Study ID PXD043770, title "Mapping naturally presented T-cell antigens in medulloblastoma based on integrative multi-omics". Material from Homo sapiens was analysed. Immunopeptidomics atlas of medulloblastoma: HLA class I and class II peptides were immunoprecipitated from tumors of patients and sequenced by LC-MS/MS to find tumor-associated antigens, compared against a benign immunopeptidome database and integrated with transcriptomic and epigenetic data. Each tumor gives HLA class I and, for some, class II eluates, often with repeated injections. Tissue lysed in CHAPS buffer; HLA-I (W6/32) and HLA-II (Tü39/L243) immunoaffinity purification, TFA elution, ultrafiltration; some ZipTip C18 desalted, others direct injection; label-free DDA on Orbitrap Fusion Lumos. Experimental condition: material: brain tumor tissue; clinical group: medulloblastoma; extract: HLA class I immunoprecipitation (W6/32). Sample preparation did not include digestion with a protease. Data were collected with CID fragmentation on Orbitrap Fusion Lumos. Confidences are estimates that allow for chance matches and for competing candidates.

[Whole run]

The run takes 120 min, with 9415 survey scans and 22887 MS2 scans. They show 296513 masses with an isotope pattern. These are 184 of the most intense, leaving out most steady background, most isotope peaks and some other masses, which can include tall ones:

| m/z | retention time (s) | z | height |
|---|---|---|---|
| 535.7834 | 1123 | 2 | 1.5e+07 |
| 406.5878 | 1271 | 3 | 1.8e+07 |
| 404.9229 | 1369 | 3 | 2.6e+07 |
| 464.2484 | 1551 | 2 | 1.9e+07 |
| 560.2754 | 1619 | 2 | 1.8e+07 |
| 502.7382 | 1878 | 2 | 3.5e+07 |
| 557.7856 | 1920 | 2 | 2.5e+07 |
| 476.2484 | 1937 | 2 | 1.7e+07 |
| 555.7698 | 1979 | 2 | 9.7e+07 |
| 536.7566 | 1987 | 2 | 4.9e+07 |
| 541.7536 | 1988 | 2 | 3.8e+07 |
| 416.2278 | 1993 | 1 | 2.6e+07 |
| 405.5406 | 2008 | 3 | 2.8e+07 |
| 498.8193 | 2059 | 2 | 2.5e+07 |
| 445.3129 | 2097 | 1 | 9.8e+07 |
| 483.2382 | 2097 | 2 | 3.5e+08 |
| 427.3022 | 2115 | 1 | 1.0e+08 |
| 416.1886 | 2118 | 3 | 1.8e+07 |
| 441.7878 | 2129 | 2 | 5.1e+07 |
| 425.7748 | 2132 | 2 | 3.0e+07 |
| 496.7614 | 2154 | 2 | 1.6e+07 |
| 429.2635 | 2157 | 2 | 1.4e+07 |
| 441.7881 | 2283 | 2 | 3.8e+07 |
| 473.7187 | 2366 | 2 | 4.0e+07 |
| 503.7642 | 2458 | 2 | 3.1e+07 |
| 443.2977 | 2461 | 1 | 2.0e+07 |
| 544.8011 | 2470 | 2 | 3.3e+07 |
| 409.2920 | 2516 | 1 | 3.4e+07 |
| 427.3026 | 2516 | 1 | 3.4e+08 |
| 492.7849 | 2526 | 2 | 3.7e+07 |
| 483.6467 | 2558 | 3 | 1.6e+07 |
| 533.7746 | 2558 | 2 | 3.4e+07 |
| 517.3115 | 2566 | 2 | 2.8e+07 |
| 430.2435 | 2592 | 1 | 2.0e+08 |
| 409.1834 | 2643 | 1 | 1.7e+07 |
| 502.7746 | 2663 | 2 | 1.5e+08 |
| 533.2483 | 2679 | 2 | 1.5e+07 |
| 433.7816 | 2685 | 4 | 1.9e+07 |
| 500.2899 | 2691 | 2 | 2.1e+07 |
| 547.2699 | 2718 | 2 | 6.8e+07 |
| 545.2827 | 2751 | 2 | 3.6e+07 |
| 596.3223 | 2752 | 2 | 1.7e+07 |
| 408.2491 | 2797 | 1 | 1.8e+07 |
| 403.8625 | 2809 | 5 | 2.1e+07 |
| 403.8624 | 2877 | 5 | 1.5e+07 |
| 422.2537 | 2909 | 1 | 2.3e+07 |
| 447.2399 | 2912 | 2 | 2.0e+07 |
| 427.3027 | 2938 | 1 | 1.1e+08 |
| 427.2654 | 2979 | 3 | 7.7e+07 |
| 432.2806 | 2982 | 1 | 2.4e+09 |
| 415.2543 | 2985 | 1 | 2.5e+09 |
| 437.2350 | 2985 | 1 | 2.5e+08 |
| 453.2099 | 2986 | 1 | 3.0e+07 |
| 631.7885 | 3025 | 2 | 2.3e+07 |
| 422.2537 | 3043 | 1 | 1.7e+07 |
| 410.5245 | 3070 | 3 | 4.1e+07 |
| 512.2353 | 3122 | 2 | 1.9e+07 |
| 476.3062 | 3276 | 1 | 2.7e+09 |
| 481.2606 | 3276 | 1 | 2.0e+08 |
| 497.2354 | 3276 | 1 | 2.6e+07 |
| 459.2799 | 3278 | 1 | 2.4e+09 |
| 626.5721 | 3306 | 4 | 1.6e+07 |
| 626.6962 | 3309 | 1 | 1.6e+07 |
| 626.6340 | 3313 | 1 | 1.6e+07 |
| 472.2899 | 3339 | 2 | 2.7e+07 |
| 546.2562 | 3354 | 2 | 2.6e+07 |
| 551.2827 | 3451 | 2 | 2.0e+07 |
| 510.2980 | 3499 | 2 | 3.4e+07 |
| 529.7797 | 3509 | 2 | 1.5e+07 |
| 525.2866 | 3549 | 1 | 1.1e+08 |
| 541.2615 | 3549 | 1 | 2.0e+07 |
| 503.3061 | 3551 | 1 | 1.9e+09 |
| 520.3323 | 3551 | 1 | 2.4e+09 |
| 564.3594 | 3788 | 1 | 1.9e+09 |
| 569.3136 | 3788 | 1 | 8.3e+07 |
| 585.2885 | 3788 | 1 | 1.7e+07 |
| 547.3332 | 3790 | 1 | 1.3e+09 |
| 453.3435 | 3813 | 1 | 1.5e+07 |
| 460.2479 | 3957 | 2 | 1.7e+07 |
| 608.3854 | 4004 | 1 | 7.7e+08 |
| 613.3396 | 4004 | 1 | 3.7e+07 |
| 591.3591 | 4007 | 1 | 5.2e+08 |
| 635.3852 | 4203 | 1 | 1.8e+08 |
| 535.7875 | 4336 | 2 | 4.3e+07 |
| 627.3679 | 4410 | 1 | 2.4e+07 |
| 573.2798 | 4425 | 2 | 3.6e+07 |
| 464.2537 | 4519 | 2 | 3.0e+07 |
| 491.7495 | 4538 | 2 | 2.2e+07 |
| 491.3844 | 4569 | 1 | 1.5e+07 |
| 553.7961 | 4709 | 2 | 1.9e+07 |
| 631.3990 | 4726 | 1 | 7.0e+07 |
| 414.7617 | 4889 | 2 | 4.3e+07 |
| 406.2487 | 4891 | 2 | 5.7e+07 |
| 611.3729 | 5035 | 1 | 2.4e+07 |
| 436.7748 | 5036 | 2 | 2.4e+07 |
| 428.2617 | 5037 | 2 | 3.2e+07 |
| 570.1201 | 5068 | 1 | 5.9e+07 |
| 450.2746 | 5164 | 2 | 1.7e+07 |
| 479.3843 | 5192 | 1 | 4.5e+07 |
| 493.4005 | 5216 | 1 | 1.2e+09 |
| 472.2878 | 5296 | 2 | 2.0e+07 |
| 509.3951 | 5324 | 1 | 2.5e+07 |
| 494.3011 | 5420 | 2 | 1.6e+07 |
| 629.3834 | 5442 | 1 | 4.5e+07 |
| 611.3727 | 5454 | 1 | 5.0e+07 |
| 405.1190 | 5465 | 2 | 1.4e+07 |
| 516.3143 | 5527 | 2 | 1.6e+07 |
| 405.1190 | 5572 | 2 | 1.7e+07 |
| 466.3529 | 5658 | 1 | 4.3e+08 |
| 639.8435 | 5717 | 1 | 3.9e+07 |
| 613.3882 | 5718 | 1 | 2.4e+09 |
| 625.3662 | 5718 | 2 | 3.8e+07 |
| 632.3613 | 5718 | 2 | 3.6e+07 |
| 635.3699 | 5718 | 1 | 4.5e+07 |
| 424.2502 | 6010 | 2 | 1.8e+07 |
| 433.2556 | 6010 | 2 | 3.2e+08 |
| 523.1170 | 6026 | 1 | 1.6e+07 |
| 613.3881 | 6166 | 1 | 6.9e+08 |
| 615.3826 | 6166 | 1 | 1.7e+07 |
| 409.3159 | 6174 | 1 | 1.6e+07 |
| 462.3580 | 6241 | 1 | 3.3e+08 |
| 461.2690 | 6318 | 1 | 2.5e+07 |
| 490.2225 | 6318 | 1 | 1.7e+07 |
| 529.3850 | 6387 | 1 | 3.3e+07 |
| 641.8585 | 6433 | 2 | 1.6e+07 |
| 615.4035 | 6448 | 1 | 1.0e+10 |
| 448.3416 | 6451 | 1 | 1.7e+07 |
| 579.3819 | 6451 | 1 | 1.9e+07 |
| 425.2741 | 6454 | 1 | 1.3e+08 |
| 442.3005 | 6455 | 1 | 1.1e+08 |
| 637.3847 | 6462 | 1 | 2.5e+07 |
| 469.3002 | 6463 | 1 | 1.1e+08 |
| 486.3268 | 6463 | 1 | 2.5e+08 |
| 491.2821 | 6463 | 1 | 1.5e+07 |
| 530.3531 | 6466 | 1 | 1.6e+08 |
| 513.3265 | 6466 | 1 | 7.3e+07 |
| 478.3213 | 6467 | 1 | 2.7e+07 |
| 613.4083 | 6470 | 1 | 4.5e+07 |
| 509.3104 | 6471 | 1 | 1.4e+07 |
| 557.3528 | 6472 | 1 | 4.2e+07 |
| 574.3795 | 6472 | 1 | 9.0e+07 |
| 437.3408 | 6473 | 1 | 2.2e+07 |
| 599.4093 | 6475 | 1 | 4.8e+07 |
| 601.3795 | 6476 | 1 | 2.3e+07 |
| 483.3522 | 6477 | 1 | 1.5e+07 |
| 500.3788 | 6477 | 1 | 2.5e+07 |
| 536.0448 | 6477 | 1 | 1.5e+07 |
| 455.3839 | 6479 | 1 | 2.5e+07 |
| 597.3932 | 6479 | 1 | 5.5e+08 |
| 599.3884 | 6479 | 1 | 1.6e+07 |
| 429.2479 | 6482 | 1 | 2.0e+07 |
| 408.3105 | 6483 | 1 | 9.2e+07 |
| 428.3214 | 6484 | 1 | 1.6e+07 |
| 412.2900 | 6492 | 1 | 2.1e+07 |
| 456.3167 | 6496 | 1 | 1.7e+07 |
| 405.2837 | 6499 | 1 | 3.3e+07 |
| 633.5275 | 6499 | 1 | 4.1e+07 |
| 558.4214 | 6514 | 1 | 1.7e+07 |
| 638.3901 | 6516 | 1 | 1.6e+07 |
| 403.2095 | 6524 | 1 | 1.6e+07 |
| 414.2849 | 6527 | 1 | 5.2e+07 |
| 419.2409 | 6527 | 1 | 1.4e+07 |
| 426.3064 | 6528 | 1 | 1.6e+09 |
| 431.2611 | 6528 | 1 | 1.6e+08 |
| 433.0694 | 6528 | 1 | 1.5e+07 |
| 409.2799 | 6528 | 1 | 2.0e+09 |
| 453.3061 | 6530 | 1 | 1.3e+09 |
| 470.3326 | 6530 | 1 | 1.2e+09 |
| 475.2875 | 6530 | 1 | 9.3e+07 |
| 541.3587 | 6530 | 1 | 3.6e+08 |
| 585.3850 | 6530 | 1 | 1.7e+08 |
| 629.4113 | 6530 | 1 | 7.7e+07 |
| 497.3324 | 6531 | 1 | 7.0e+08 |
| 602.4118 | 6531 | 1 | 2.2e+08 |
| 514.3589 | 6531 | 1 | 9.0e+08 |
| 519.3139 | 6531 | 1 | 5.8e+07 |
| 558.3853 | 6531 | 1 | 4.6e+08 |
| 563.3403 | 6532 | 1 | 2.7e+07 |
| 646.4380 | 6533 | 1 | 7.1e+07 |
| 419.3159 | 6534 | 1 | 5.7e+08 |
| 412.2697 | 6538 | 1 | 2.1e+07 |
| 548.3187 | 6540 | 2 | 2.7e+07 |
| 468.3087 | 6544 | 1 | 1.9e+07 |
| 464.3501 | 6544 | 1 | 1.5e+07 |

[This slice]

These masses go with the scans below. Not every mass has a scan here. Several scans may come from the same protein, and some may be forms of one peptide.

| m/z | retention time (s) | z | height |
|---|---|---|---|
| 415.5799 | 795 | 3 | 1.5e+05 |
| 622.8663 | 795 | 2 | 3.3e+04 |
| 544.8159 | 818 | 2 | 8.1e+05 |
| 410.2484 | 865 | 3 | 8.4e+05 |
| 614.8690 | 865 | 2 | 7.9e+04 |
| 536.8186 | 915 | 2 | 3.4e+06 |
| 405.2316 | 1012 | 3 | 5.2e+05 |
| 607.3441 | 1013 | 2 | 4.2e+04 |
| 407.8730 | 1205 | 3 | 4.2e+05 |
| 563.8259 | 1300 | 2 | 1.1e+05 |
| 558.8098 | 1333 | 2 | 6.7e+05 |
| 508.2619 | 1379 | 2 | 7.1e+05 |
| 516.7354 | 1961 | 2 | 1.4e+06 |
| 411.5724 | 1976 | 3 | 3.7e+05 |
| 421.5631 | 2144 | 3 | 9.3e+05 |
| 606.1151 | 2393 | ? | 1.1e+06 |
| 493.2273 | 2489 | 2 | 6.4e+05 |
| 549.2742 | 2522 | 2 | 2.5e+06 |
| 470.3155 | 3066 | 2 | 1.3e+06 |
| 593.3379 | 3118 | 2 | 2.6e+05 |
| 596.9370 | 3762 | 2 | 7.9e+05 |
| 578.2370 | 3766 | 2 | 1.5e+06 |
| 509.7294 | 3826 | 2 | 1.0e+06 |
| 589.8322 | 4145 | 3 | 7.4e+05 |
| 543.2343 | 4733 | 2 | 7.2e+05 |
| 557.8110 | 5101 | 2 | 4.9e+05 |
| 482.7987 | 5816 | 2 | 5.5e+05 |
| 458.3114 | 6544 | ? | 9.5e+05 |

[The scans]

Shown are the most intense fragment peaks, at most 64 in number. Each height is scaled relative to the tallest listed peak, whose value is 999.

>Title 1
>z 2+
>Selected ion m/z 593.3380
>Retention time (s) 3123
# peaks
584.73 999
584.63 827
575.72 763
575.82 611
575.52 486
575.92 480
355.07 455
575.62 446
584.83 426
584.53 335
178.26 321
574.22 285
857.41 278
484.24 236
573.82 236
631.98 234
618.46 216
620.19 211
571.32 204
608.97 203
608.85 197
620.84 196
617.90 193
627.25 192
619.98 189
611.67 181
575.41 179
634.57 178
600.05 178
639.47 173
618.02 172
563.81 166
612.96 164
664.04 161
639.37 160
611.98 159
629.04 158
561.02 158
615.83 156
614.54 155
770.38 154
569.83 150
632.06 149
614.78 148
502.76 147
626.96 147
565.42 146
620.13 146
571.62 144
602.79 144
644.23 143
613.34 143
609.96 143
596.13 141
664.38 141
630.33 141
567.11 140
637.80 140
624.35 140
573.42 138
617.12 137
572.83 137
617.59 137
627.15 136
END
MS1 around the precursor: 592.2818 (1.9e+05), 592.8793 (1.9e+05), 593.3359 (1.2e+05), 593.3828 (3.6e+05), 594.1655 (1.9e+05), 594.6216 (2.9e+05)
Assignments: none
Candidates, best first: unidentified

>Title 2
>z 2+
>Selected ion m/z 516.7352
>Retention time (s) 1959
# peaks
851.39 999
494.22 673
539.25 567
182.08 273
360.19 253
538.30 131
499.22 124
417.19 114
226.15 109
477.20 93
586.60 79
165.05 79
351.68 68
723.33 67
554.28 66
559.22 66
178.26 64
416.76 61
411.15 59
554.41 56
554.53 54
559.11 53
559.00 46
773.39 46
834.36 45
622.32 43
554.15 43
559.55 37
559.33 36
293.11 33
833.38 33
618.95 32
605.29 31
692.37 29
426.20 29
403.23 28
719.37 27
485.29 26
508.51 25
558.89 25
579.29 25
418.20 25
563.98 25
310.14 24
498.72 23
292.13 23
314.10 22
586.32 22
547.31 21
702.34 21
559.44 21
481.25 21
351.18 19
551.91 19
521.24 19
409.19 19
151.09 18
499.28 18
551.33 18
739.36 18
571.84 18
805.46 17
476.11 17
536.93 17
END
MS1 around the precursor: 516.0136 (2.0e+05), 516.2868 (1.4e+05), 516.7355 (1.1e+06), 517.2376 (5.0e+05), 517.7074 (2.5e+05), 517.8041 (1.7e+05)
Assignments:
y(1) +Y: 182.08
y(2) +Q: 310.14
y(4) +PS: 494.22
y(5) +K: 622.32
y(6) +P: 719.37
y(6)++: 360.19
b(3) +[-17.0265]-QSD: 314.10
b(4) +P: 411.15
b(5) +K: 539.25
b(7) +PS: 723.33
b(8) +Q: 851.39
b(8)++: 426.20
y(2)-H2O: 292.13
y(2)-NH3: 293.11
y(4)-NH3: 477.20
y(5)-NH3: 605.29
y(6)-NH3: 702.34
y(6)-H2O++: 351.18
y(6)-NH3++: 351.68
y(7)-NH3++: 409.19
b(5)-H2O: 521.24
b(8)-H2O: 833.38
b(8)-NH3: 834.36
b(8)-H2O++: 417.19
internal PK: 226.15
internal PKPSQ: 538.30
Candidates, best first: {"[-17.0265]-QSDPKPSQY": "very high"}
Source protein: Synaptotagmin-like protein 2 (SYTL2, Q9HCH5)

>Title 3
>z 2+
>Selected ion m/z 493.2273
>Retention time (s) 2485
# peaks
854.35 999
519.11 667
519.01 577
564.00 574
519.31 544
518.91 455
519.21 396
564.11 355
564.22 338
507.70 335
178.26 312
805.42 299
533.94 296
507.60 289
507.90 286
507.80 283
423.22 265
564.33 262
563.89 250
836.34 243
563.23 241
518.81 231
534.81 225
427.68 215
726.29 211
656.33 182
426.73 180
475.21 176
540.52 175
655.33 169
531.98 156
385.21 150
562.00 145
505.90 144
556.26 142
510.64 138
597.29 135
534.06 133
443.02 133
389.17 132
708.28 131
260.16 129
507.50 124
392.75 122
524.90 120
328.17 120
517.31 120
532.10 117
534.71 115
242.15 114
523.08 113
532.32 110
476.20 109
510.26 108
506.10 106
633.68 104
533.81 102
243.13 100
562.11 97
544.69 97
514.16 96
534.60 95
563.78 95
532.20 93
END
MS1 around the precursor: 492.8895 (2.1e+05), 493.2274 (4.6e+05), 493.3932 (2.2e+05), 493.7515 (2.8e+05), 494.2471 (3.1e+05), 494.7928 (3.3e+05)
Assignments:
y(2) +QL: 260.16
y(3) +Y: 423.22
y(4) +S: 510.26
y(5) +S: 597.29
b(4): 389.17
b(5) +S: 476.20
b(6) +S: 563.23
b(7) +Y: 726.29
b(8) +Q: 854.35
y(2)-H2O: 242.15
y(2)-NH3: 243.13
b(7)-H2O: 708.28
b(8)-H2O: 836.34
Candidates, best first: {"TASESSYQL": "very high"}
Source protein: Synaptotagmin-like protein 2 (SYTL2, Q9HCH5)

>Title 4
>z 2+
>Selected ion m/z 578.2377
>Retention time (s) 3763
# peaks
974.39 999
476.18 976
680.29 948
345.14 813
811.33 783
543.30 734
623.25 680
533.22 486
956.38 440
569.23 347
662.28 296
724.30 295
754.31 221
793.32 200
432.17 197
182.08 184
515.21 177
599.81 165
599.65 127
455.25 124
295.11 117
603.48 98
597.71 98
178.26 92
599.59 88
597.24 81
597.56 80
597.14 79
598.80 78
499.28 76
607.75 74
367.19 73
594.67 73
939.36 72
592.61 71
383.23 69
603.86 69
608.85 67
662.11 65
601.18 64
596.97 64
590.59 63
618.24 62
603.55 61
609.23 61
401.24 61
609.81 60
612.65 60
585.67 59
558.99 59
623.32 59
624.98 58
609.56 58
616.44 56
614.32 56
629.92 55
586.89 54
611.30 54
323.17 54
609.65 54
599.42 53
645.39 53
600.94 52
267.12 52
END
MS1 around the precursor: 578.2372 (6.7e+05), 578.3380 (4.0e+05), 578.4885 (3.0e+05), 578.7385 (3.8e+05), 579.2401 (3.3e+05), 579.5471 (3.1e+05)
Assignments:
y(1) +Y: 182.08
y(2) +Y: 345.14
y(3) +M: 476.18
y(4) +F: 623.25
y(5) +T: 724.30
b(4): 432.17
b(5) +T: 533.22
b(6) +F: 680.29
b(7) +M: 811.33
b(8) +Y: 974.39
b(5)-H2O: 515.21
b(6)-H2O: 662.28
b(7)-H2O: 793.32
b(8)-H2O: 956.38
parent-H2O++: 569.23
internal MY-CO: 267.12
internal MY: 295.11
Candidates, best first: {"SSEQTFMYY": "very high"}
Source protein: Ornithine decarboxylase (ODC1, P11926)

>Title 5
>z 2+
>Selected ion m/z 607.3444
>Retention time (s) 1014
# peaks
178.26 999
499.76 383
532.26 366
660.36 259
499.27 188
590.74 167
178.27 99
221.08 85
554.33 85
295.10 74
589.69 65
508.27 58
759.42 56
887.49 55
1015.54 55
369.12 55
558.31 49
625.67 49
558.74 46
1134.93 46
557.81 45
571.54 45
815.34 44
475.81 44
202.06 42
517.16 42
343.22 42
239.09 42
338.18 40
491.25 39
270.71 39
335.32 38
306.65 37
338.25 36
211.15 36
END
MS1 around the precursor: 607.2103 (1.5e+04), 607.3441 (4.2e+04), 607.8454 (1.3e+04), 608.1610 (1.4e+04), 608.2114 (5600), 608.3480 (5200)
Assignments:
y(2) +YR: 338.18
y(4) +GH: 532.26
y(5) +K: 660.36
y(6) +V: 759.42
y(7) +Q: 887.49
y(8) +Q: 1015.54
y(8)++: 508.27
y(9)++ +V: 557.81
b(5): 554.33
y(8)-NH3++: 499.76
y(9)++ isotope: 558.31
Candidates, best first: {"VVQQVKGHYR": "very high"}
Source protein: Major centromere autoantigen B (CENPB, P07199)

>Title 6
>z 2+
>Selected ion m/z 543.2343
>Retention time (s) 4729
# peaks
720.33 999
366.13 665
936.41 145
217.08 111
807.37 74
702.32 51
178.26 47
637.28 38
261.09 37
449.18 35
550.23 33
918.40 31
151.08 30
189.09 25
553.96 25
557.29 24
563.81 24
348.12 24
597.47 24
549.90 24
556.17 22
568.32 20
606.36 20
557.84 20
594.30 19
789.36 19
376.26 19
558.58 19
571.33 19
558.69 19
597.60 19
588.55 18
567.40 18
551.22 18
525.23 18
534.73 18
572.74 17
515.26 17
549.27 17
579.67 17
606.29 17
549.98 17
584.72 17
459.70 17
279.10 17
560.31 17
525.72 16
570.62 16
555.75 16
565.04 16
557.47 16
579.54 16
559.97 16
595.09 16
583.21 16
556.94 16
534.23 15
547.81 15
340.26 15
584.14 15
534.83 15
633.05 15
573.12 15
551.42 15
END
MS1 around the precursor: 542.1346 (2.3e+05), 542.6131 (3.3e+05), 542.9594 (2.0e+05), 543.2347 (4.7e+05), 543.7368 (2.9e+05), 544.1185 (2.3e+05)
Assignments:
y(2) +EM: 279.10
y(3) +S: 366.13
y(6) +TGL: 637.28
b(3) +WFD: 449.18
b(4) +T: 550.23
b(6) +GL: 720.33
b(7) +S: 807.37
b(8) +E: 936.41
y(2)-H2O: 261.09
y(3)-H2O: 348.12
b(6)-H2O: 702.32
b(7)-H2O: 789.36
b(8)-H2O: 918.40
parent-H2O++: 534.23
internal DT-CO: 189.09
internal DT: 217.08
parent-H2O++ isotope: 534.73
Candidates, best first: {"WFDTGLSEM": "very high"}
Source protein: Alpha-crystallin B chain (CRYAB, P02511)

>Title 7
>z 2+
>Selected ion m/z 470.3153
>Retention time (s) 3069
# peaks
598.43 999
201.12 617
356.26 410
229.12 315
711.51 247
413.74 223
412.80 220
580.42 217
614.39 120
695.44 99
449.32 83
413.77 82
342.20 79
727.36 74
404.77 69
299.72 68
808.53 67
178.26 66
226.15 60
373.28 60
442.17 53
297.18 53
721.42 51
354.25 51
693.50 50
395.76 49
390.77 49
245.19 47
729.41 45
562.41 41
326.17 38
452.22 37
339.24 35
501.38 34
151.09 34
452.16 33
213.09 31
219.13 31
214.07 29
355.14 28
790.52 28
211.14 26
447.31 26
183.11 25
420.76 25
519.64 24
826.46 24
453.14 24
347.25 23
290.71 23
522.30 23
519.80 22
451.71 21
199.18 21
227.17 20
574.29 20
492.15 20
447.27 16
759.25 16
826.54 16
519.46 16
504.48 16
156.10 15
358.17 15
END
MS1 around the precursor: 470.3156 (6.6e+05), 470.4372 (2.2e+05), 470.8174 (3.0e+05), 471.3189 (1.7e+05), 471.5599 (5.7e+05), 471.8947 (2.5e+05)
Assignments:
y(2) +IL: 245.19
y(3) +K: 373.28
y(4) +K: 501.38
y(5) +P: 598.43
y(5)++: 299.72
y(6) +L: 711.51
y(6)++: 356.26
y(7)++ +I: 412.80
b(2) +DI: 229.12
b(3) +L: 342.20
b(6) +PKK: 695.44
b(7) +I: 808.53
b(7)++: 404.77
y(2)-H2O: 227.17
b(7)-H2O: 790.52
b(7)-H2O++: 395.76
a(2): 201.12
internal LP: 211.14
internal PK: 226.15
internal LPK: 339.24
internal PKK: 354.25
Candidates, best first: {"DILPKKIL": "very high"}
Source protein: Chromatin accessibility complex protein 1 (CHRAC1, Q9NRG0)

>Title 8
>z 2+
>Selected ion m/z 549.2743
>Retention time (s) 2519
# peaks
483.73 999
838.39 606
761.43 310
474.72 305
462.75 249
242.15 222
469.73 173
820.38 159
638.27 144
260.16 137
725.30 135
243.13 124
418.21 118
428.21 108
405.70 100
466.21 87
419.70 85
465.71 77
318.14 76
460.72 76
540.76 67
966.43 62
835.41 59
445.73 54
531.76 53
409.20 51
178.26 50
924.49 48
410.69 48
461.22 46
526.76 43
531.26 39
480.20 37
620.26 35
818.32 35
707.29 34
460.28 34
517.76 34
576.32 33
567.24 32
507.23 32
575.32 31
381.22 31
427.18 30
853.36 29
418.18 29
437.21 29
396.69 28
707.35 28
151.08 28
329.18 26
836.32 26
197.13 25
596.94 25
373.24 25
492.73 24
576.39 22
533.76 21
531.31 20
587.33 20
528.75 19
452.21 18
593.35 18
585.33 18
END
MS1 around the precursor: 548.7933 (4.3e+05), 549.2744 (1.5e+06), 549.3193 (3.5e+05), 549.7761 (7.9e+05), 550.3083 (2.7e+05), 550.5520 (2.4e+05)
Assignments:
y(2) +QL: 260.16
y(3) +I: 373.24
y(4) +S: 460.28
y(5) +A: 531.31
b(4): 480.20
b(5) +S: 567.24
b(6) +A: 638.27
b(7) +S: 725.30
b(8) +I: 838.39
b(8)++: 419.70
b(9)++ +Q: 483.73
y(2)-H2O: 242.15
y(2)-NH3: 243.13
b(6)-H2O: 620.26
b(7)-H2O: 707.29
b(8)-H2O: 820.38
b(8)-H2O++: 410.69
b(9)-H2O++: 474.72
a(4): 452.21
parent-NH3++: 540.76
internal SIQ: 329.18
internal PNHSA: 507.23
Candidates, best first: {"MPNHSASIQL": "very high"}
Source protein: AP-3 complex subunit delta-1 (AP3D1, O14617)

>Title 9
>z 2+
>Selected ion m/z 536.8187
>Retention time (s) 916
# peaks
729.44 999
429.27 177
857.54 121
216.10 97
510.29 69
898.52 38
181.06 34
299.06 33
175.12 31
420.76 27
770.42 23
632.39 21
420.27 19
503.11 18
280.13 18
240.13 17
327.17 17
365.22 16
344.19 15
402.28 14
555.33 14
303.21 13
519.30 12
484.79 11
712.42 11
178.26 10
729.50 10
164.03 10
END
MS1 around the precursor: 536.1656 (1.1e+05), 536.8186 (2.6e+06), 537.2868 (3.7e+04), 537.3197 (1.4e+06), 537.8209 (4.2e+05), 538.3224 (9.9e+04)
Assignments:
y(1) +R: 175.12
y(2) +K: 303.21
y(3) +V: 402.28
y(5) +VM: 632.39
y(6) +P: 729.44
y(6)++: 365.22
y(7) +K: 857.54
y(7)++: 429.27
b(2) +SQ: 216.10
b(3) +K: 344.19
b(7): 770.42
b(8) +K: 898.52
y(6)-NH3: 712.42
y(7)-NH3++: 420.76
y(8)-NH3++: 484.79
b(3)-NH3: 327.17
internal PVMVK: 555.33
Candidates, best first: {"SQKPVMVKR": "very high"}
Source protein: Large ribosomal subunit protein eL28 (RPL28, P46779)

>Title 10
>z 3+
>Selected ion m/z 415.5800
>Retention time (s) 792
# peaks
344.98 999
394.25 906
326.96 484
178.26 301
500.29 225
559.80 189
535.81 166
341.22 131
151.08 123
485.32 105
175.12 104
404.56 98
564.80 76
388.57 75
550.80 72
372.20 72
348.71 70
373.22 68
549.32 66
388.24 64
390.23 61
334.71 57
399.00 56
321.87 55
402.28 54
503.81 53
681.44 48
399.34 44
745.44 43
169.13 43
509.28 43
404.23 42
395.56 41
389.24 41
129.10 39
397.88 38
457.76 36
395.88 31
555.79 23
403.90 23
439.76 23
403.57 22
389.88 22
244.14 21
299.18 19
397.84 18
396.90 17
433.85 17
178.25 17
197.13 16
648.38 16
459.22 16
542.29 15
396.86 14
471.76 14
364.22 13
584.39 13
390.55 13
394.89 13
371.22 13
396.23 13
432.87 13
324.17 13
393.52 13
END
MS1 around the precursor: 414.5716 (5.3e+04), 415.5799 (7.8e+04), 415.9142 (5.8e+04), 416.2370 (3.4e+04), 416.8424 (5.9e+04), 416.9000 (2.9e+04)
Assignments:
y(1) +R: 175.12
y(3) +VK: 402.28
y(4) +M[+15.9949]: 549.32
y(5) +V: 648.38
y(6) +P: 745.44
y(6)++: 373.22
b(2) +RS: 244.14
b(3) +Q: 372.20
b(4) +K: 500.29
b(5)++ +P: 299.18
b(6)++ +V: 348.71
b(8)++ +M[+15.9949]V: 471.76
b(9)++ +K: 535.81
y(4)-CH4SO: 485.32
y(5)-CH4SO: 584.39
y(6)-CH4SO: 681.44
y(6)-CH4SO++: 341.22
parent-CH4SO+++: 394.25
Candidates, best first: {"RSQKPVM[+15.9949]VKR": "very high"}
Source protein: Large ribosomal subunit protein eL28 (RPL28, P46779)

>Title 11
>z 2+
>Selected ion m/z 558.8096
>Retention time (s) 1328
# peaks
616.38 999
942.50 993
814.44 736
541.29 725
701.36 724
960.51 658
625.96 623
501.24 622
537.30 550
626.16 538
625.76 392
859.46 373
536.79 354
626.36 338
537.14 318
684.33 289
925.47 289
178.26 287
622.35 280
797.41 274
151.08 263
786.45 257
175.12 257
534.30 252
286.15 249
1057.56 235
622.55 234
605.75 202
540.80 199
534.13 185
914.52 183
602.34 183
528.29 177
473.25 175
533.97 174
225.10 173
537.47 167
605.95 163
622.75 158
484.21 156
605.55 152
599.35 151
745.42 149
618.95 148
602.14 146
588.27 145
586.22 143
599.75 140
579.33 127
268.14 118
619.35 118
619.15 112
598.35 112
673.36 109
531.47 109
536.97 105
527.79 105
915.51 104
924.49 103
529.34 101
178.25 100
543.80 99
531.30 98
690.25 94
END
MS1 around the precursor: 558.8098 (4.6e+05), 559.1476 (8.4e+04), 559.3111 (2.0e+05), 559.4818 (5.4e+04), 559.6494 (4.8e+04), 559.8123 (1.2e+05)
Assignments:
y(1) +R: 175.12
y(4) +LIQ: 529.34
y(5) +S: 616.38
y(6) +E: 745.42
y(7) +N: 859.46
y(8) +T: 960.51
b(4): 501.24
b(5) +S: 588.27
b(6) +L: 701.36
b(7) +I: 814.44
b(8) +Q: 942.50
y(2)-NH3: 286.15
y(5)-NH3: 599.35
b(4)-NH3: 484.21
b(6)-NH3: 684.33
b(7)-NH3: 797.41
b(8)-H2O: 924.49
b(8)-NH3: 925.47
a(4): 473.25
a(6): 673.36
a(7): 786.45
Candidates, best first: {"RTNESLIQR": "very high"}
Source protein: Spindle and centriole-associated protein 1 (SPICE1, Q8N0Z3)

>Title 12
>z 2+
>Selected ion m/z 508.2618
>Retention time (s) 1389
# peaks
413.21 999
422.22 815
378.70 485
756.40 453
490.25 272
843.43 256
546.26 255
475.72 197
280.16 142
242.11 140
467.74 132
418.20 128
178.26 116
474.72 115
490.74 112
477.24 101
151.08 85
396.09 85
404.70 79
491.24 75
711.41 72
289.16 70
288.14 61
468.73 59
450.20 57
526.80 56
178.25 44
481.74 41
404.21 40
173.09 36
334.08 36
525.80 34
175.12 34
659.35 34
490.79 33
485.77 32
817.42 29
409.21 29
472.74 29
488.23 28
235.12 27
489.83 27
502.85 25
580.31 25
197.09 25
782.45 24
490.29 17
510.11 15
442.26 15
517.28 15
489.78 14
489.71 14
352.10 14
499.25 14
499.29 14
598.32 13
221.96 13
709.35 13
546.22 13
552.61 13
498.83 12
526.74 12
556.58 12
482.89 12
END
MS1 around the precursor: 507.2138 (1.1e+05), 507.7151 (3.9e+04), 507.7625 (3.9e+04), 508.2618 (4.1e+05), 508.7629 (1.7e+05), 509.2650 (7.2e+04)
Assignments:
y(1) +R: 175.12
y(2) +N: 289.16
y(3) +E: 418.20
y(4) +Q: 546.26
y(5) +L: 659.35
y(6) +P: 756.40
y(6)++: 378.70
y(7) +S: 843.43
y(7)++: 422.22
y(8)++ +T: 472.74
b(2) +AT: 173.09
b(6): 598.32
y(7)-H2O++: 413.21
b(3)-H2O: 242.11
b(6)-H2O: 580.31
b(7)-H2O: 709.35
parent-H2O++: 499.25
Candidates, best first: {"ATSPLQENR": "very high"}
Source protein: Importin subunit alpha-1 (KPNA2, P52292)

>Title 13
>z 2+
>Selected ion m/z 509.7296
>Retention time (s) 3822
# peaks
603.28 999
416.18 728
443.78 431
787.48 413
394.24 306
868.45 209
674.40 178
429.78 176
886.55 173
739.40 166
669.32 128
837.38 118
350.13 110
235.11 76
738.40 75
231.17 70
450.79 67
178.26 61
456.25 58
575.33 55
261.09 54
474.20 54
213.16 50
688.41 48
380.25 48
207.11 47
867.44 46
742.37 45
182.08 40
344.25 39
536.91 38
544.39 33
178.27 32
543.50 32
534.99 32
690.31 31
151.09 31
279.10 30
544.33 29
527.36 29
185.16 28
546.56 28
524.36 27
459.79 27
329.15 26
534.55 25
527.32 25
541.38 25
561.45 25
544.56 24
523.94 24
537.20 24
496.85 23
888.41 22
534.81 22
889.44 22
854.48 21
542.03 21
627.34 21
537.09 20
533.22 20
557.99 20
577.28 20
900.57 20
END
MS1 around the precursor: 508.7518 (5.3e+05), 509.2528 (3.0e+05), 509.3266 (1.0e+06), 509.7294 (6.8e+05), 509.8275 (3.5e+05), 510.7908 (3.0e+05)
Assignments:
y(1) +Y: 182.08
y(2) +F: 329.15
y(3) +S: 416.18
y(6) +PGV: 669.32
b(2) +YA: 235.11
b(3) +D: 350.13
b(6) +PGV: 603.28
b(7) +S: 690.31
b(8) +F: 837.38
a(2): 207.11
Candidates, best first: {"YADPGVSFY": "very high"}
Source protein: Maturin (MTURN, Q8N3F0)

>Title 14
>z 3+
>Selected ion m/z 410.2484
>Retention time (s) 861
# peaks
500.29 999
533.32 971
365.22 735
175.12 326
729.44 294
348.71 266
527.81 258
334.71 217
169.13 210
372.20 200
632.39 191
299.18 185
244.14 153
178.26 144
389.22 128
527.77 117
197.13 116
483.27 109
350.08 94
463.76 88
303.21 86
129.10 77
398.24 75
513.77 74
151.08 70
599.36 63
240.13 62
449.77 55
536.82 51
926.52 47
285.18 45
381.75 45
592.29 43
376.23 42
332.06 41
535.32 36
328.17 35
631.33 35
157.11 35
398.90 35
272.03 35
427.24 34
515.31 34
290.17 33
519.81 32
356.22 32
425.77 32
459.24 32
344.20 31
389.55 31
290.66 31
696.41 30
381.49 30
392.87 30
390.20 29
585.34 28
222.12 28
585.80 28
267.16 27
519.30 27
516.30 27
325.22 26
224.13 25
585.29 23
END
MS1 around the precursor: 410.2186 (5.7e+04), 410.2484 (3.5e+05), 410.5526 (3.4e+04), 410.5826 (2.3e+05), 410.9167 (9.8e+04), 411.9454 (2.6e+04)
Relative to scan 10, the neutral mass is about 15.99 Da lighter. Shared peaks include that scan's b(2), b(3), b(4), b(5)++, b(6)++ and y(1). Shifted by that mass, divided by the ion's charge: scan 10's b(8)++ to 463.76, b(9)++ to 527.81, y(4) to 533.32, y(5) to 632.39, y(6) to 729.44.
Assignments:
y(1) +R: 175.12
y(2) +K: 303.21
y(4) +MV: 533.32
y(4)++: 267.16
y(5) +V: 632.39
y(6) +P: 729.44
y(6)++: 365.22
y(9)++ +SQK: 536.82
b(2) +RS: 244.14
b(3) +Q: 372.20
b(4) +K: 500.29
b(5)++ +P: 299.18
b(6) +V: 696.41
b(6)++: 348.71
b(8) +MV: 926.52
b(8)++: 463.76
b(9)++ +K: 527.81
y(1)-H2O: 157.11
y(4)-H2O: 515.31
y(4)-NH3: 516.30
b(4)-NH3: 483.27
b(5)-H2O++: 290.17
b(5)-NH3++: 290.66
b(9)-NH3++: 519.30
a(3): 344.20
internal PV-CO: 169.13
internal PV: 197.13
internal KPV: 325.22
internal PVM: 328.17
internal PVMV: 427.24
Candidates, best first: {"RSQKPVMVKR": "very high"}
Source protein: Large ribosomal subunit protein eL28 (RPL28, P46779)

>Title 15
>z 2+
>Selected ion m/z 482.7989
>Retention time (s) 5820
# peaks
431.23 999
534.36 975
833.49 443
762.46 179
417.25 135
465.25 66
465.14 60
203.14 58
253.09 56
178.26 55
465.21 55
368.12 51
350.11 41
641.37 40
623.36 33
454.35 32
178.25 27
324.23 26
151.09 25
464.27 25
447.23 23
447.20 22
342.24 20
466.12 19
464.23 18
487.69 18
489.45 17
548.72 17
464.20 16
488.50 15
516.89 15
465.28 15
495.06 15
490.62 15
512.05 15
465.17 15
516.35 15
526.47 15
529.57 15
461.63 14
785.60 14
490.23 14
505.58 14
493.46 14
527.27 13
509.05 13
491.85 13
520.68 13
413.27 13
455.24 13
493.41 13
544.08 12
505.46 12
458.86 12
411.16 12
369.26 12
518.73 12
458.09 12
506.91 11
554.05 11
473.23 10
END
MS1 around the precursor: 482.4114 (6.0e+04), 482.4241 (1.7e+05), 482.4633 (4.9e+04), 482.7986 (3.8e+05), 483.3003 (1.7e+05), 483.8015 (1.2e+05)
Assignments:
y(2) +AL: 203.14
y(4) +PM: 431.23
y(6) +PL: 641.37
b(3) +LPL: 324.23
b(5) +PL: 534.36
b(7) +PM: 762.46
b(8) +A: 833.49
b(5)-H2O: 516.35
Candidates, best first: {"LPLPLPMAL": "very high"}
Source protein: Angiomotin-like protein 1 (AMOTL1, Q8IY63)

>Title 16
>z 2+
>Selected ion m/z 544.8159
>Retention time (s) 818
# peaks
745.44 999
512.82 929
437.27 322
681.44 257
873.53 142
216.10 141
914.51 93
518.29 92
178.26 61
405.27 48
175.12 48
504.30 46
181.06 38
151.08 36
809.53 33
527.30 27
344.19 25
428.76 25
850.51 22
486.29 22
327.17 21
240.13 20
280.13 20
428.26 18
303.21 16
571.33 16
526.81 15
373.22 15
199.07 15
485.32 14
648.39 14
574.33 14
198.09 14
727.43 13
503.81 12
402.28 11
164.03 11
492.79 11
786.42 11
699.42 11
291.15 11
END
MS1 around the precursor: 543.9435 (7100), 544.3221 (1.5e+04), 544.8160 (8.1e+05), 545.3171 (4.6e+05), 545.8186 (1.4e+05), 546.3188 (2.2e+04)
Relative to scan 9, this peptide measures about 15.99 Da heavier. Shared peaks include that scan's b(2), b(3), y(1), y(2) and y(3). Shifted by that mass, divided by the ion's charge: scan 9's b(7) to 786.42, b(8) to 914.51, y(5) to 648.39, y(6) to 745.44, y(6)++ to 373.22.
Assignments:
y(1) +R: 175.12
y(2) +K: 303.21
y(3) +V: 402.28
y(5) +VM[+15.9949]: 648.39
y(6) +P: 745.44
y(6)++: 373.22
y(7) +K: 873.53
y(7)++: 437.27
b(2) +SQ: 216.10
b(3) +K: 344.19
b(7): 786.42
b(8) +K: 914.51
y(4)-CH4SO: 485.32
y(6)-CH4SO: 681.44
y(7)-CH4SO: 809.53
y(7)-CH4SO++: 405.27
y(7)-NH3++: 428.76
y(8)-NH3++: 492.79
b(2)-H2O: 198.09
b(2)-NH3: 199.07
b(3)-NH3: 327.17
b(8)-CH4SO: 850.51
parent-CH4SO++: 512.82
internal PVM[+15.9949]VK: 571.33
Candidates, best first: {"SQKPVM[+15.9949]VKR": "very high"}
Source protein: Large ribosomal subunit protein eL28 (RPL28, P46779)

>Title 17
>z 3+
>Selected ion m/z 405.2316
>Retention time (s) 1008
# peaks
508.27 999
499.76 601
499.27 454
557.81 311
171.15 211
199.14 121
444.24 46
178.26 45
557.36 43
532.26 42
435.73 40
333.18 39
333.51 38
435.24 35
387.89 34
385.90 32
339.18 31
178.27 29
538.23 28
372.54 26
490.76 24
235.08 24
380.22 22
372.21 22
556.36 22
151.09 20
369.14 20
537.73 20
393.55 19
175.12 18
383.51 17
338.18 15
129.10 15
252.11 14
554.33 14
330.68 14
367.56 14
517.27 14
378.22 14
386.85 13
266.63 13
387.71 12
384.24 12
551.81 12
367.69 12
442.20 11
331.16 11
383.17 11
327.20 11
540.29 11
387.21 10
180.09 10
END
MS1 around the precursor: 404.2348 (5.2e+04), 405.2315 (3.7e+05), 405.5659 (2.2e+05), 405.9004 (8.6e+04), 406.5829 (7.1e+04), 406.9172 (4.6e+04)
Same neutral mass as scan 5, at another charge and at about the same time. Recurring here: scan 5's b(5), y(2), y(4), y(8)++ and y(9)++.
Assignments:
y(1) +R: 175.12
y(2) +Y: 338.18
y(4) +GH: 532.26
y(4)++: 266.63
y(5)++ +K: 330.68
y(6)++ +V: 380.22
y(7)++ +Q: 444.24
y(8)++ +Q: 508.27
y(8)+++: 339.18
y(9)++ +V: 557.81
y(9)+++: 372.21
b(2) +VV: 199.14
b(3) +Q: 327.20
b(5) +QV: 554.33
y(7)-NH3++: 435.73
y(8)-NH3++: 499.76
a(2): 171.15
y(9)+++ isotope: 372.54
Candidates, best first: {"VVQQVKGHYR": "very high"}
Source protein: Major centromere autoantigen B (CENPB, P07199)

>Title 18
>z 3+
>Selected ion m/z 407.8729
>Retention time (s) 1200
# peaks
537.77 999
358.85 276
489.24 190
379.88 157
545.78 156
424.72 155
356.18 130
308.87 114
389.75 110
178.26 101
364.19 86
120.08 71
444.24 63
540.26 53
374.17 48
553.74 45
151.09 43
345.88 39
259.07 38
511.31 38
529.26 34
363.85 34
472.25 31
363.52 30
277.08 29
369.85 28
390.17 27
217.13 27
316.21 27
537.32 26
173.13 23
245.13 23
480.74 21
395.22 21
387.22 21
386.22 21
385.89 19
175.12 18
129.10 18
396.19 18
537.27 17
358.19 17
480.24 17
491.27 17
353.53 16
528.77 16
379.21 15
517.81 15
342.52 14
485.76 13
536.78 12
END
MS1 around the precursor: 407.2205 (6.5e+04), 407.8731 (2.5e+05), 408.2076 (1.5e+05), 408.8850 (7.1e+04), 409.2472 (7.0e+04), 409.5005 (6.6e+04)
Assignments:
y(6)++: 424.72
y(7)++ +E: 489.24
y(8)++ +P: 537.77
y(8)+++: 358.85
b(2) +FP: 245.13
b(3) +E: 374.17
b(8)++: 536.78
y(7)-H2O++: 480.24
y(8)-H2O++: 528.77
y(8)-NH3++: 529.26
a(2): 217.13
imm. F: 120.08
Candidates, best first: {"FPERKEREM": "very high"}
Source protein: NADH dehydrogenase [ubiquinone] 1 beta subcomplex subunit 7 (NDUFB7, P17568)

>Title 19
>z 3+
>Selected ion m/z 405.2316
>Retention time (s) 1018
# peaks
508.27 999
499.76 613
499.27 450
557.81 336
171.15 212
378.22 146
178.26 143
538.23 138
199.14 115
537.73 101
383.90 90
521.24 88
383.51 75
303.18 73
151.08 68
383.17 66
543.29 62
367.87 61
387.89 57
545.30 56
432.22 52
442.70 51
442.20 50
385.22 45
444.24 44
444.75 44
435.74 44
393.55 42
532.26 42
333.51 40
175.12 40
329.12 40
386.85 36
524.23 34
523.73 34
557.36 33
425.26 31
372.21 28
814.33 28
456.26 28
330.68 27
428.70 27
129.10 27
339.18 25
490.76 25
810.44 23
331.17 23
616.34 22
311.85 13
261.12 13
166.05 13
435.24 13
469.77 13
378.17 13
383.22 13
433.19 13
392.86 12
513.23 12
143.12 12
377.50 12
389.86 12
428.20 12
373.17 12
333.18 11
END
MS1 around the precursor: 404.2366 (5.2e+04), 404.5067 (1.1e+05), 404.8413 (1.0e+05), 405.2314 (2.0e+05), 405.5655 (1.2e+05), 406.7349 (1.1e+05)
The same precursor as scan 17 and at about the same time. The peaks in common include that scan's y(1), y(4), y(5)++, y(7)++, y(8)++, y(8)+++, y(9)++ and y(9)+++.
Assignments:
y(1) +R: 175.12
y(4) +GHY: 532.26
y(5)++ +K: 330.68
y(7)++ +QV: 444.24
y(8)++ +Q: 508.27
y(8)+++: 339.18
y(9)++ +V: 557.81
y(9)+++: 372.21
b(2) +VV: 199.14
y(7)-NH3++: 435.74
y(8)-NH3++: 499.76
a(2): 171.15
y(7)++ isotope: 444.75
Candidates, best first: {"VVQQVKGHYR": "very high"}
Source protein: Major centromere autoantigen B (CENPB, P07199)

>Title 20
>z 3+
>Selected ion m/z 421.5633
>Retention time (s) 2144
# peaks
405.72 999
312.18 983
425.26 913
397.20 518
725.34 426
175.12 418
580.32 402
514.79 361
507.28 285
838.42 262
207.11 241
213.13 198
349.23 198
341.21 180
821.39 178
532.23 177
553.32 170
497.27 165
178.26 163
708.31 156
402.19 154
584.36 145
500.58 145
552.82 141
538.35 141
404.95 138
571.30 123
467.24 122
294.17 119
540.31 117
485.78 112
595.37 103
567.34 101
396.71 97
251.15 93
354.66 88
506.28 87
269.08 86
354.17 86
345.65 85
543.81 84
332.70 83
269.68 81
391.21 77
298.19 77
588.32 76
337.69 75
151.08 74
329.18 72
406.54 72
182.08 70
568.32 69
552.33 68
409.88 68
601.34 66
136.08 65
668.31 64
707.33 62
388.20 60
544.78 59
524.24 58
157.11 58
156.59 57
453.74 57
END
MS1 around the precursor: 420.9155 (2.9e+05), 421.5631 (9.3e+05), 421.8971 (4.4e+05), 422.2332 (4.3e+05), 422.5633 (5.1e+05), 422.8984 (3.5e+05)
Assignments:
y(1) +R: 175.12
y(2) +H: 312.18
y(2)++: 156.59
y(3) +I: 425.26
y(3)++: 213.13
y(4) +L: 538.35
y(4)++: 269.68
y(5) +G: 595.37
y(5)++: 298.19
y(8)++ +RYN: 514.79
y(9)++ +F: 588.32
b(3) +SFR: 391.21
b(5) +YN: 668.31
b(6) +G: 725.34
b(7) +L: 838.42
b(9)++ +IH: 544.78
y(1)-H2O: 157.11
y(2)-H2O: 294.17
y(8)-NH3++: 506.28
b(6)-H2O: 707.33
b(6)-NH3: 708.31
b(6)-H2O++: 354.17
b(6)-NH3++: 354.66
b(7)-NH3: 821.39
a(2): 207.11
internal IH: 251.15
internal FRY: 467.24
imm. Y: 136.08
Candidates, best first: {"SFRYNGLIHR": "very high"}
Source protein: Large ribosomal subunit protein eL28 (RPL28, P46779)

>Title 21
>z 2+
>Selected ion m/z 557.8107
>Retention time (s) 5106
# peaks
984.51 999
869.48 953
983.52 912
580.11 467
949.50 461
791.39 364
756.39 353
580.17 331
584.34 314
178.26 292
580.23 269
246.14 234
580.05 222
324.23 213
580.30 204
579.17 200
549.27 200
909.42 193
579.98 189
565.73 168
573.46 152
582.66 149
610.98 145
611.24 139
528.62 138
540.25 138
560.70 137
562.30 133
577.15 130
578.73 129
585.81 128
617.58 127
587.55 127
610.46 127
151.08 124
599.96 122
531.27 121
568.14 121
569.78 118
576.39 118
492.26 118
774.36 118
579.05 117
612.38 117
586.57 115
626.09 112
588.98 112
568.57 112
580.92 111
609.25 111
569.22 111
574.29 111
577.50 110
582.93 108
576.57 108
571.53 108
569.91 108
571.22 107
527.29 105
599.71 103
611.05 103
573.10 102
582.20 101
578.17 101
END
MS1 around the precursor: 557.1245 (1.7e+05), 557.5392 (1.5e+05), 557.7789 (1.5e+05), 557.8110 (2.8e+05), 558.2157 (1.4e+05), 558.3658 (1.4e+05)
Assignments:
y(2) +NL: 246.14
y(5) +GDI: 531.27
y(7) +PY: 791.39
b(3) +LPL: 324.23
b(5) +PY: 584.34
b(7) +GD: 756.39
b(8) +I: 869.48
b(9) +N: 983.52
y(7)-NH3: 774.36
Candidates, best first: {"LPLPYGDINL": "very high"}
Source protein: Unconventional myosin-X (MYO10, Q9HD67)

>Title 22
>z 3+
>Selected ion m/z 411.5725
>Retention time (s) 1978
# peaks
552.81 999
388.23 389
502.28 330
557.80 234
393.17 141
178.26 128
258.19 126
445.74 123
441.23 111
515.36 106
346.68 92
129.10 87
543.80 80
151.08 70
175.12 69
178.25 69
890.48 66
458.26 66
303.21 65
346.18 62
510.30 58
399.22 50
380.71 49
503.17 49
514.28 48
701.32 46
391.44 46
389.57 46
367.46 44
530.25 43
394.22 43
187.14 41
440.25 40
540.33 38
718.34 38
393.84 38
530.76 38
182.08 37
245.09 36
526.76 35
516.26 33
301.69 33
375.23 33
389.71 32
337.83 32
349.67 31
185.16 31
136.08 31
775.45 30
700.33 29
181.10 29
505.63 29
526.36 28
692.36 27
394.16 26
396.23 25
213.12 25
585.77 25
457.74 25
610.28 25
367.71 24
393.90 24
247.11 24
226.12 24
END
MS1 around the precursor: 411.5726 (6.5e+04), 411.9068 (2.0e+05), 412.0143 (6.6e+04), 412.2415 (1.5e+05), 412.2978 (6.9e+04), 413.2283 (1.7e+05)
Assignments:
y(1) +R: 175.12
y(2) +K: 303.21
y(4) +LV: 515.36
y(4)++: 258.19
y(6) +ME: 775.45
y(6)++: 388.23
y(7) +D: 890.48
y(7)++: 445.74
y(8)++ +I: 502.28
y(9)++ +T: 552.81
b(4): 458.26
b(6) +ME: 718.34
y(9)-H2O++: 543.80
b(2)-NH3: 213.12
b(4)-H2O: 440.25
b(4)-NH3: 441.23
b(6)-H2O: 700.33
b(6)-NH3: 701.32
Candidates, best first: {"KTIDMELVKR": "very high"}
Source protein: Transforming growth factor beta-1 proprotein (TGFB1, P01137)

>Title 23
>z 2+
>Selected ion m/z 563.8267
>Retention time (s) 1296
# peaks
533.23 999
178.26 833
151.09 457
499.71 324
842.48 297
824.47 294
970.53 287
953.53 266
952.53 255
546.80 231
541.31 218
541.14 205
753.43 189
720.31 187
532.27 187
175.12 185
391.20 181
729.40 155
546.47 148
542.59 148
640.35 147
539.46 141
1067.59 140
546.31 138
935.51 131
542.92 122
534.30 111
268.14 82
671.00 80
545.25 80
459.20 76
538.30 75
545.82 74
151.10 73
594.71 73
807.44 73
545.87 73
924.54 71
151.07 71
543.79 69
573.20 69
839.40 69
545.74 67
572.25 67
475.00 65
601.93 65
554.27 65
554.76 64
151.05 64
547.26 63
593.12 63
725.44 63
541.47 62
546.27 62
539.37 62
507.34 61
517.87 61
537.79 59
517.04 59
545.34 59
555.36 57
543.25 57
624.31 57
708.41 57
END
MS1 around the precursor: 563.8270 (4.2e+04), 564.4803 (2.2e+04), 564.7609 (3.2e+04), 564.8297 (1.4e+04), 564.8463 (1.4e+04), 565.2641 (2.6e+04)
Assignments:
y(1) +R: 175.12
y(6): 729.40
y(7) +I: 842.48
y(8) +Q: 970.53
b(5): 640.35
b(6) +L: 753.43
b(7) +A: 824.47
b(8) +Q: 952.53
y(8)-NH3: 953.53
b(2)-NH3: 268.14
b(7)-NH3: 807.44
b(8)-NH3: 935.51
a(6): 725.44
a(8): 924.54
Candidates, best first: {"RQINQLAQR": "very high"}
Source protein: Death domain-containing protein CRADD (CRADD, P78560)

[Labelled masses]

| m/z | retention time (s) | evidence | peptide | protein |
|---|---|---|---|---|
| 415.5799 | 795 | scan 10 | RSQKPVM[+15.9949]VKR | RPL28 |
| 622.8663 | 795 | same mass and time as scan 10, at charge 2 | RSQKPVM[+15.9949]VKR | RPL28 |
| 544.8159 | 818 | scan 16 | SQKPVM[+15.9949]VKR | RPL28 |
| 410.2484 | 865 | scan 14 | RSQKPVMVKR | RPL28 |
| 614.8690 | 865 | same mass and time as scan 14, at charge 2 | RSQKPVMVKR | RPL28 |
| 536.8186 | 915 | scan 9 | SQKPVMVKR | RPL28 |
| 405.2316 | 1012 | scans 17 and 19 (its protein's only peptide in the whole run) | VVQQVKGHYR | CENPB (rests on one peptide) |
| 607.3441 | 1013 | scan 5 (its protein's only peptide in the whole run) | VVQQVKGHYR | CENPB (rests on one peptide) |
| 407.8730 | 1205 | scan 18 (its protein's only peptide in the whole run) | FPERKEREM | NDUFB7 (rests on one peptide) |
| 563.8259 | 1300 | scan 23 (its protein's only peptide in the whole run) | RQINQLAQR | CRADD (rests on one peptide) |
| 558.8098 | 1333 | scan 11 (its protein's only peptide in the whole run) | RTNESLIQR | SPICE1 (rests on one peptide) |
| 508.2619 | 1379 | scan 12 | ATSPLQENR | KPNA2 |
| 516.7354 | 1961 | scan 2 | [-17.0265]-QSDPKPSQY | SYTL2 |
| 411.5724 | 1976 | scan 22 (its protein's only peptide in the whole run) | KTIDMELVKR | TGFB1 (rests on one peptide) |
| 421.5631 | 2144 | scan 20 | SFRYNGLIHR | RPL28 |
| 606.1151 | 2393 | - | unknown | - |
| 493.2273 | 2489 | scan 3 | TASESSYQL | SYTL2 |
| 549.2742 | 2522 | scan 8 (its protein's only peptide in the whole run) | MPNHSASIQL | AP3D1 (rests on one peptide) |
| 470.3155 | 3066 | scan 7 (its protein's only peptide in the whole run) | DILPKKIL | CHRAC1 (rests on one peptide) |
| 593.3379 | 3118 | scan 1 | unknown | - |
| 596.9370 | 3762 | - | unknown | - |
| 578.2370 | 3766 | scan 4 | SSEQTFMYY | ODC1 |
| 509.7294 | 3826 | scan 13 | YADPGVSFY | MTURN |
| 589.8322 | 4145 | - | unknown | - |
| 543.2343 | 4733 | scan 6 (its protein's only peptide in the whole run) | WFDTGLSEM | CRYAB (rests on one peptide) |
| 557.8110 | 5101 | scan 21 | LPLPYGDINL | MYO10 |
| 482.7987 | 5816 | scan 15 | LPLPLPMAL | AMOTL1 |
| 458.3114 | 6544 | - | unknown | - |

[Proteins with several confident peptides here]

- Scans 2 and 3: 2 peptides of Synaptotagmin-like protein 2 (SYTL2, Q9HCH5). These scans cover residues 378-386 and 578-586 of its 934 residues.
- Scans 9, 10, 14, 16 and 20: 3 peptides of Large ribosomal subunit protein eL28 (RPL28, P46779). These scans cover residues 37-46 and 119-128 of its 137 residues.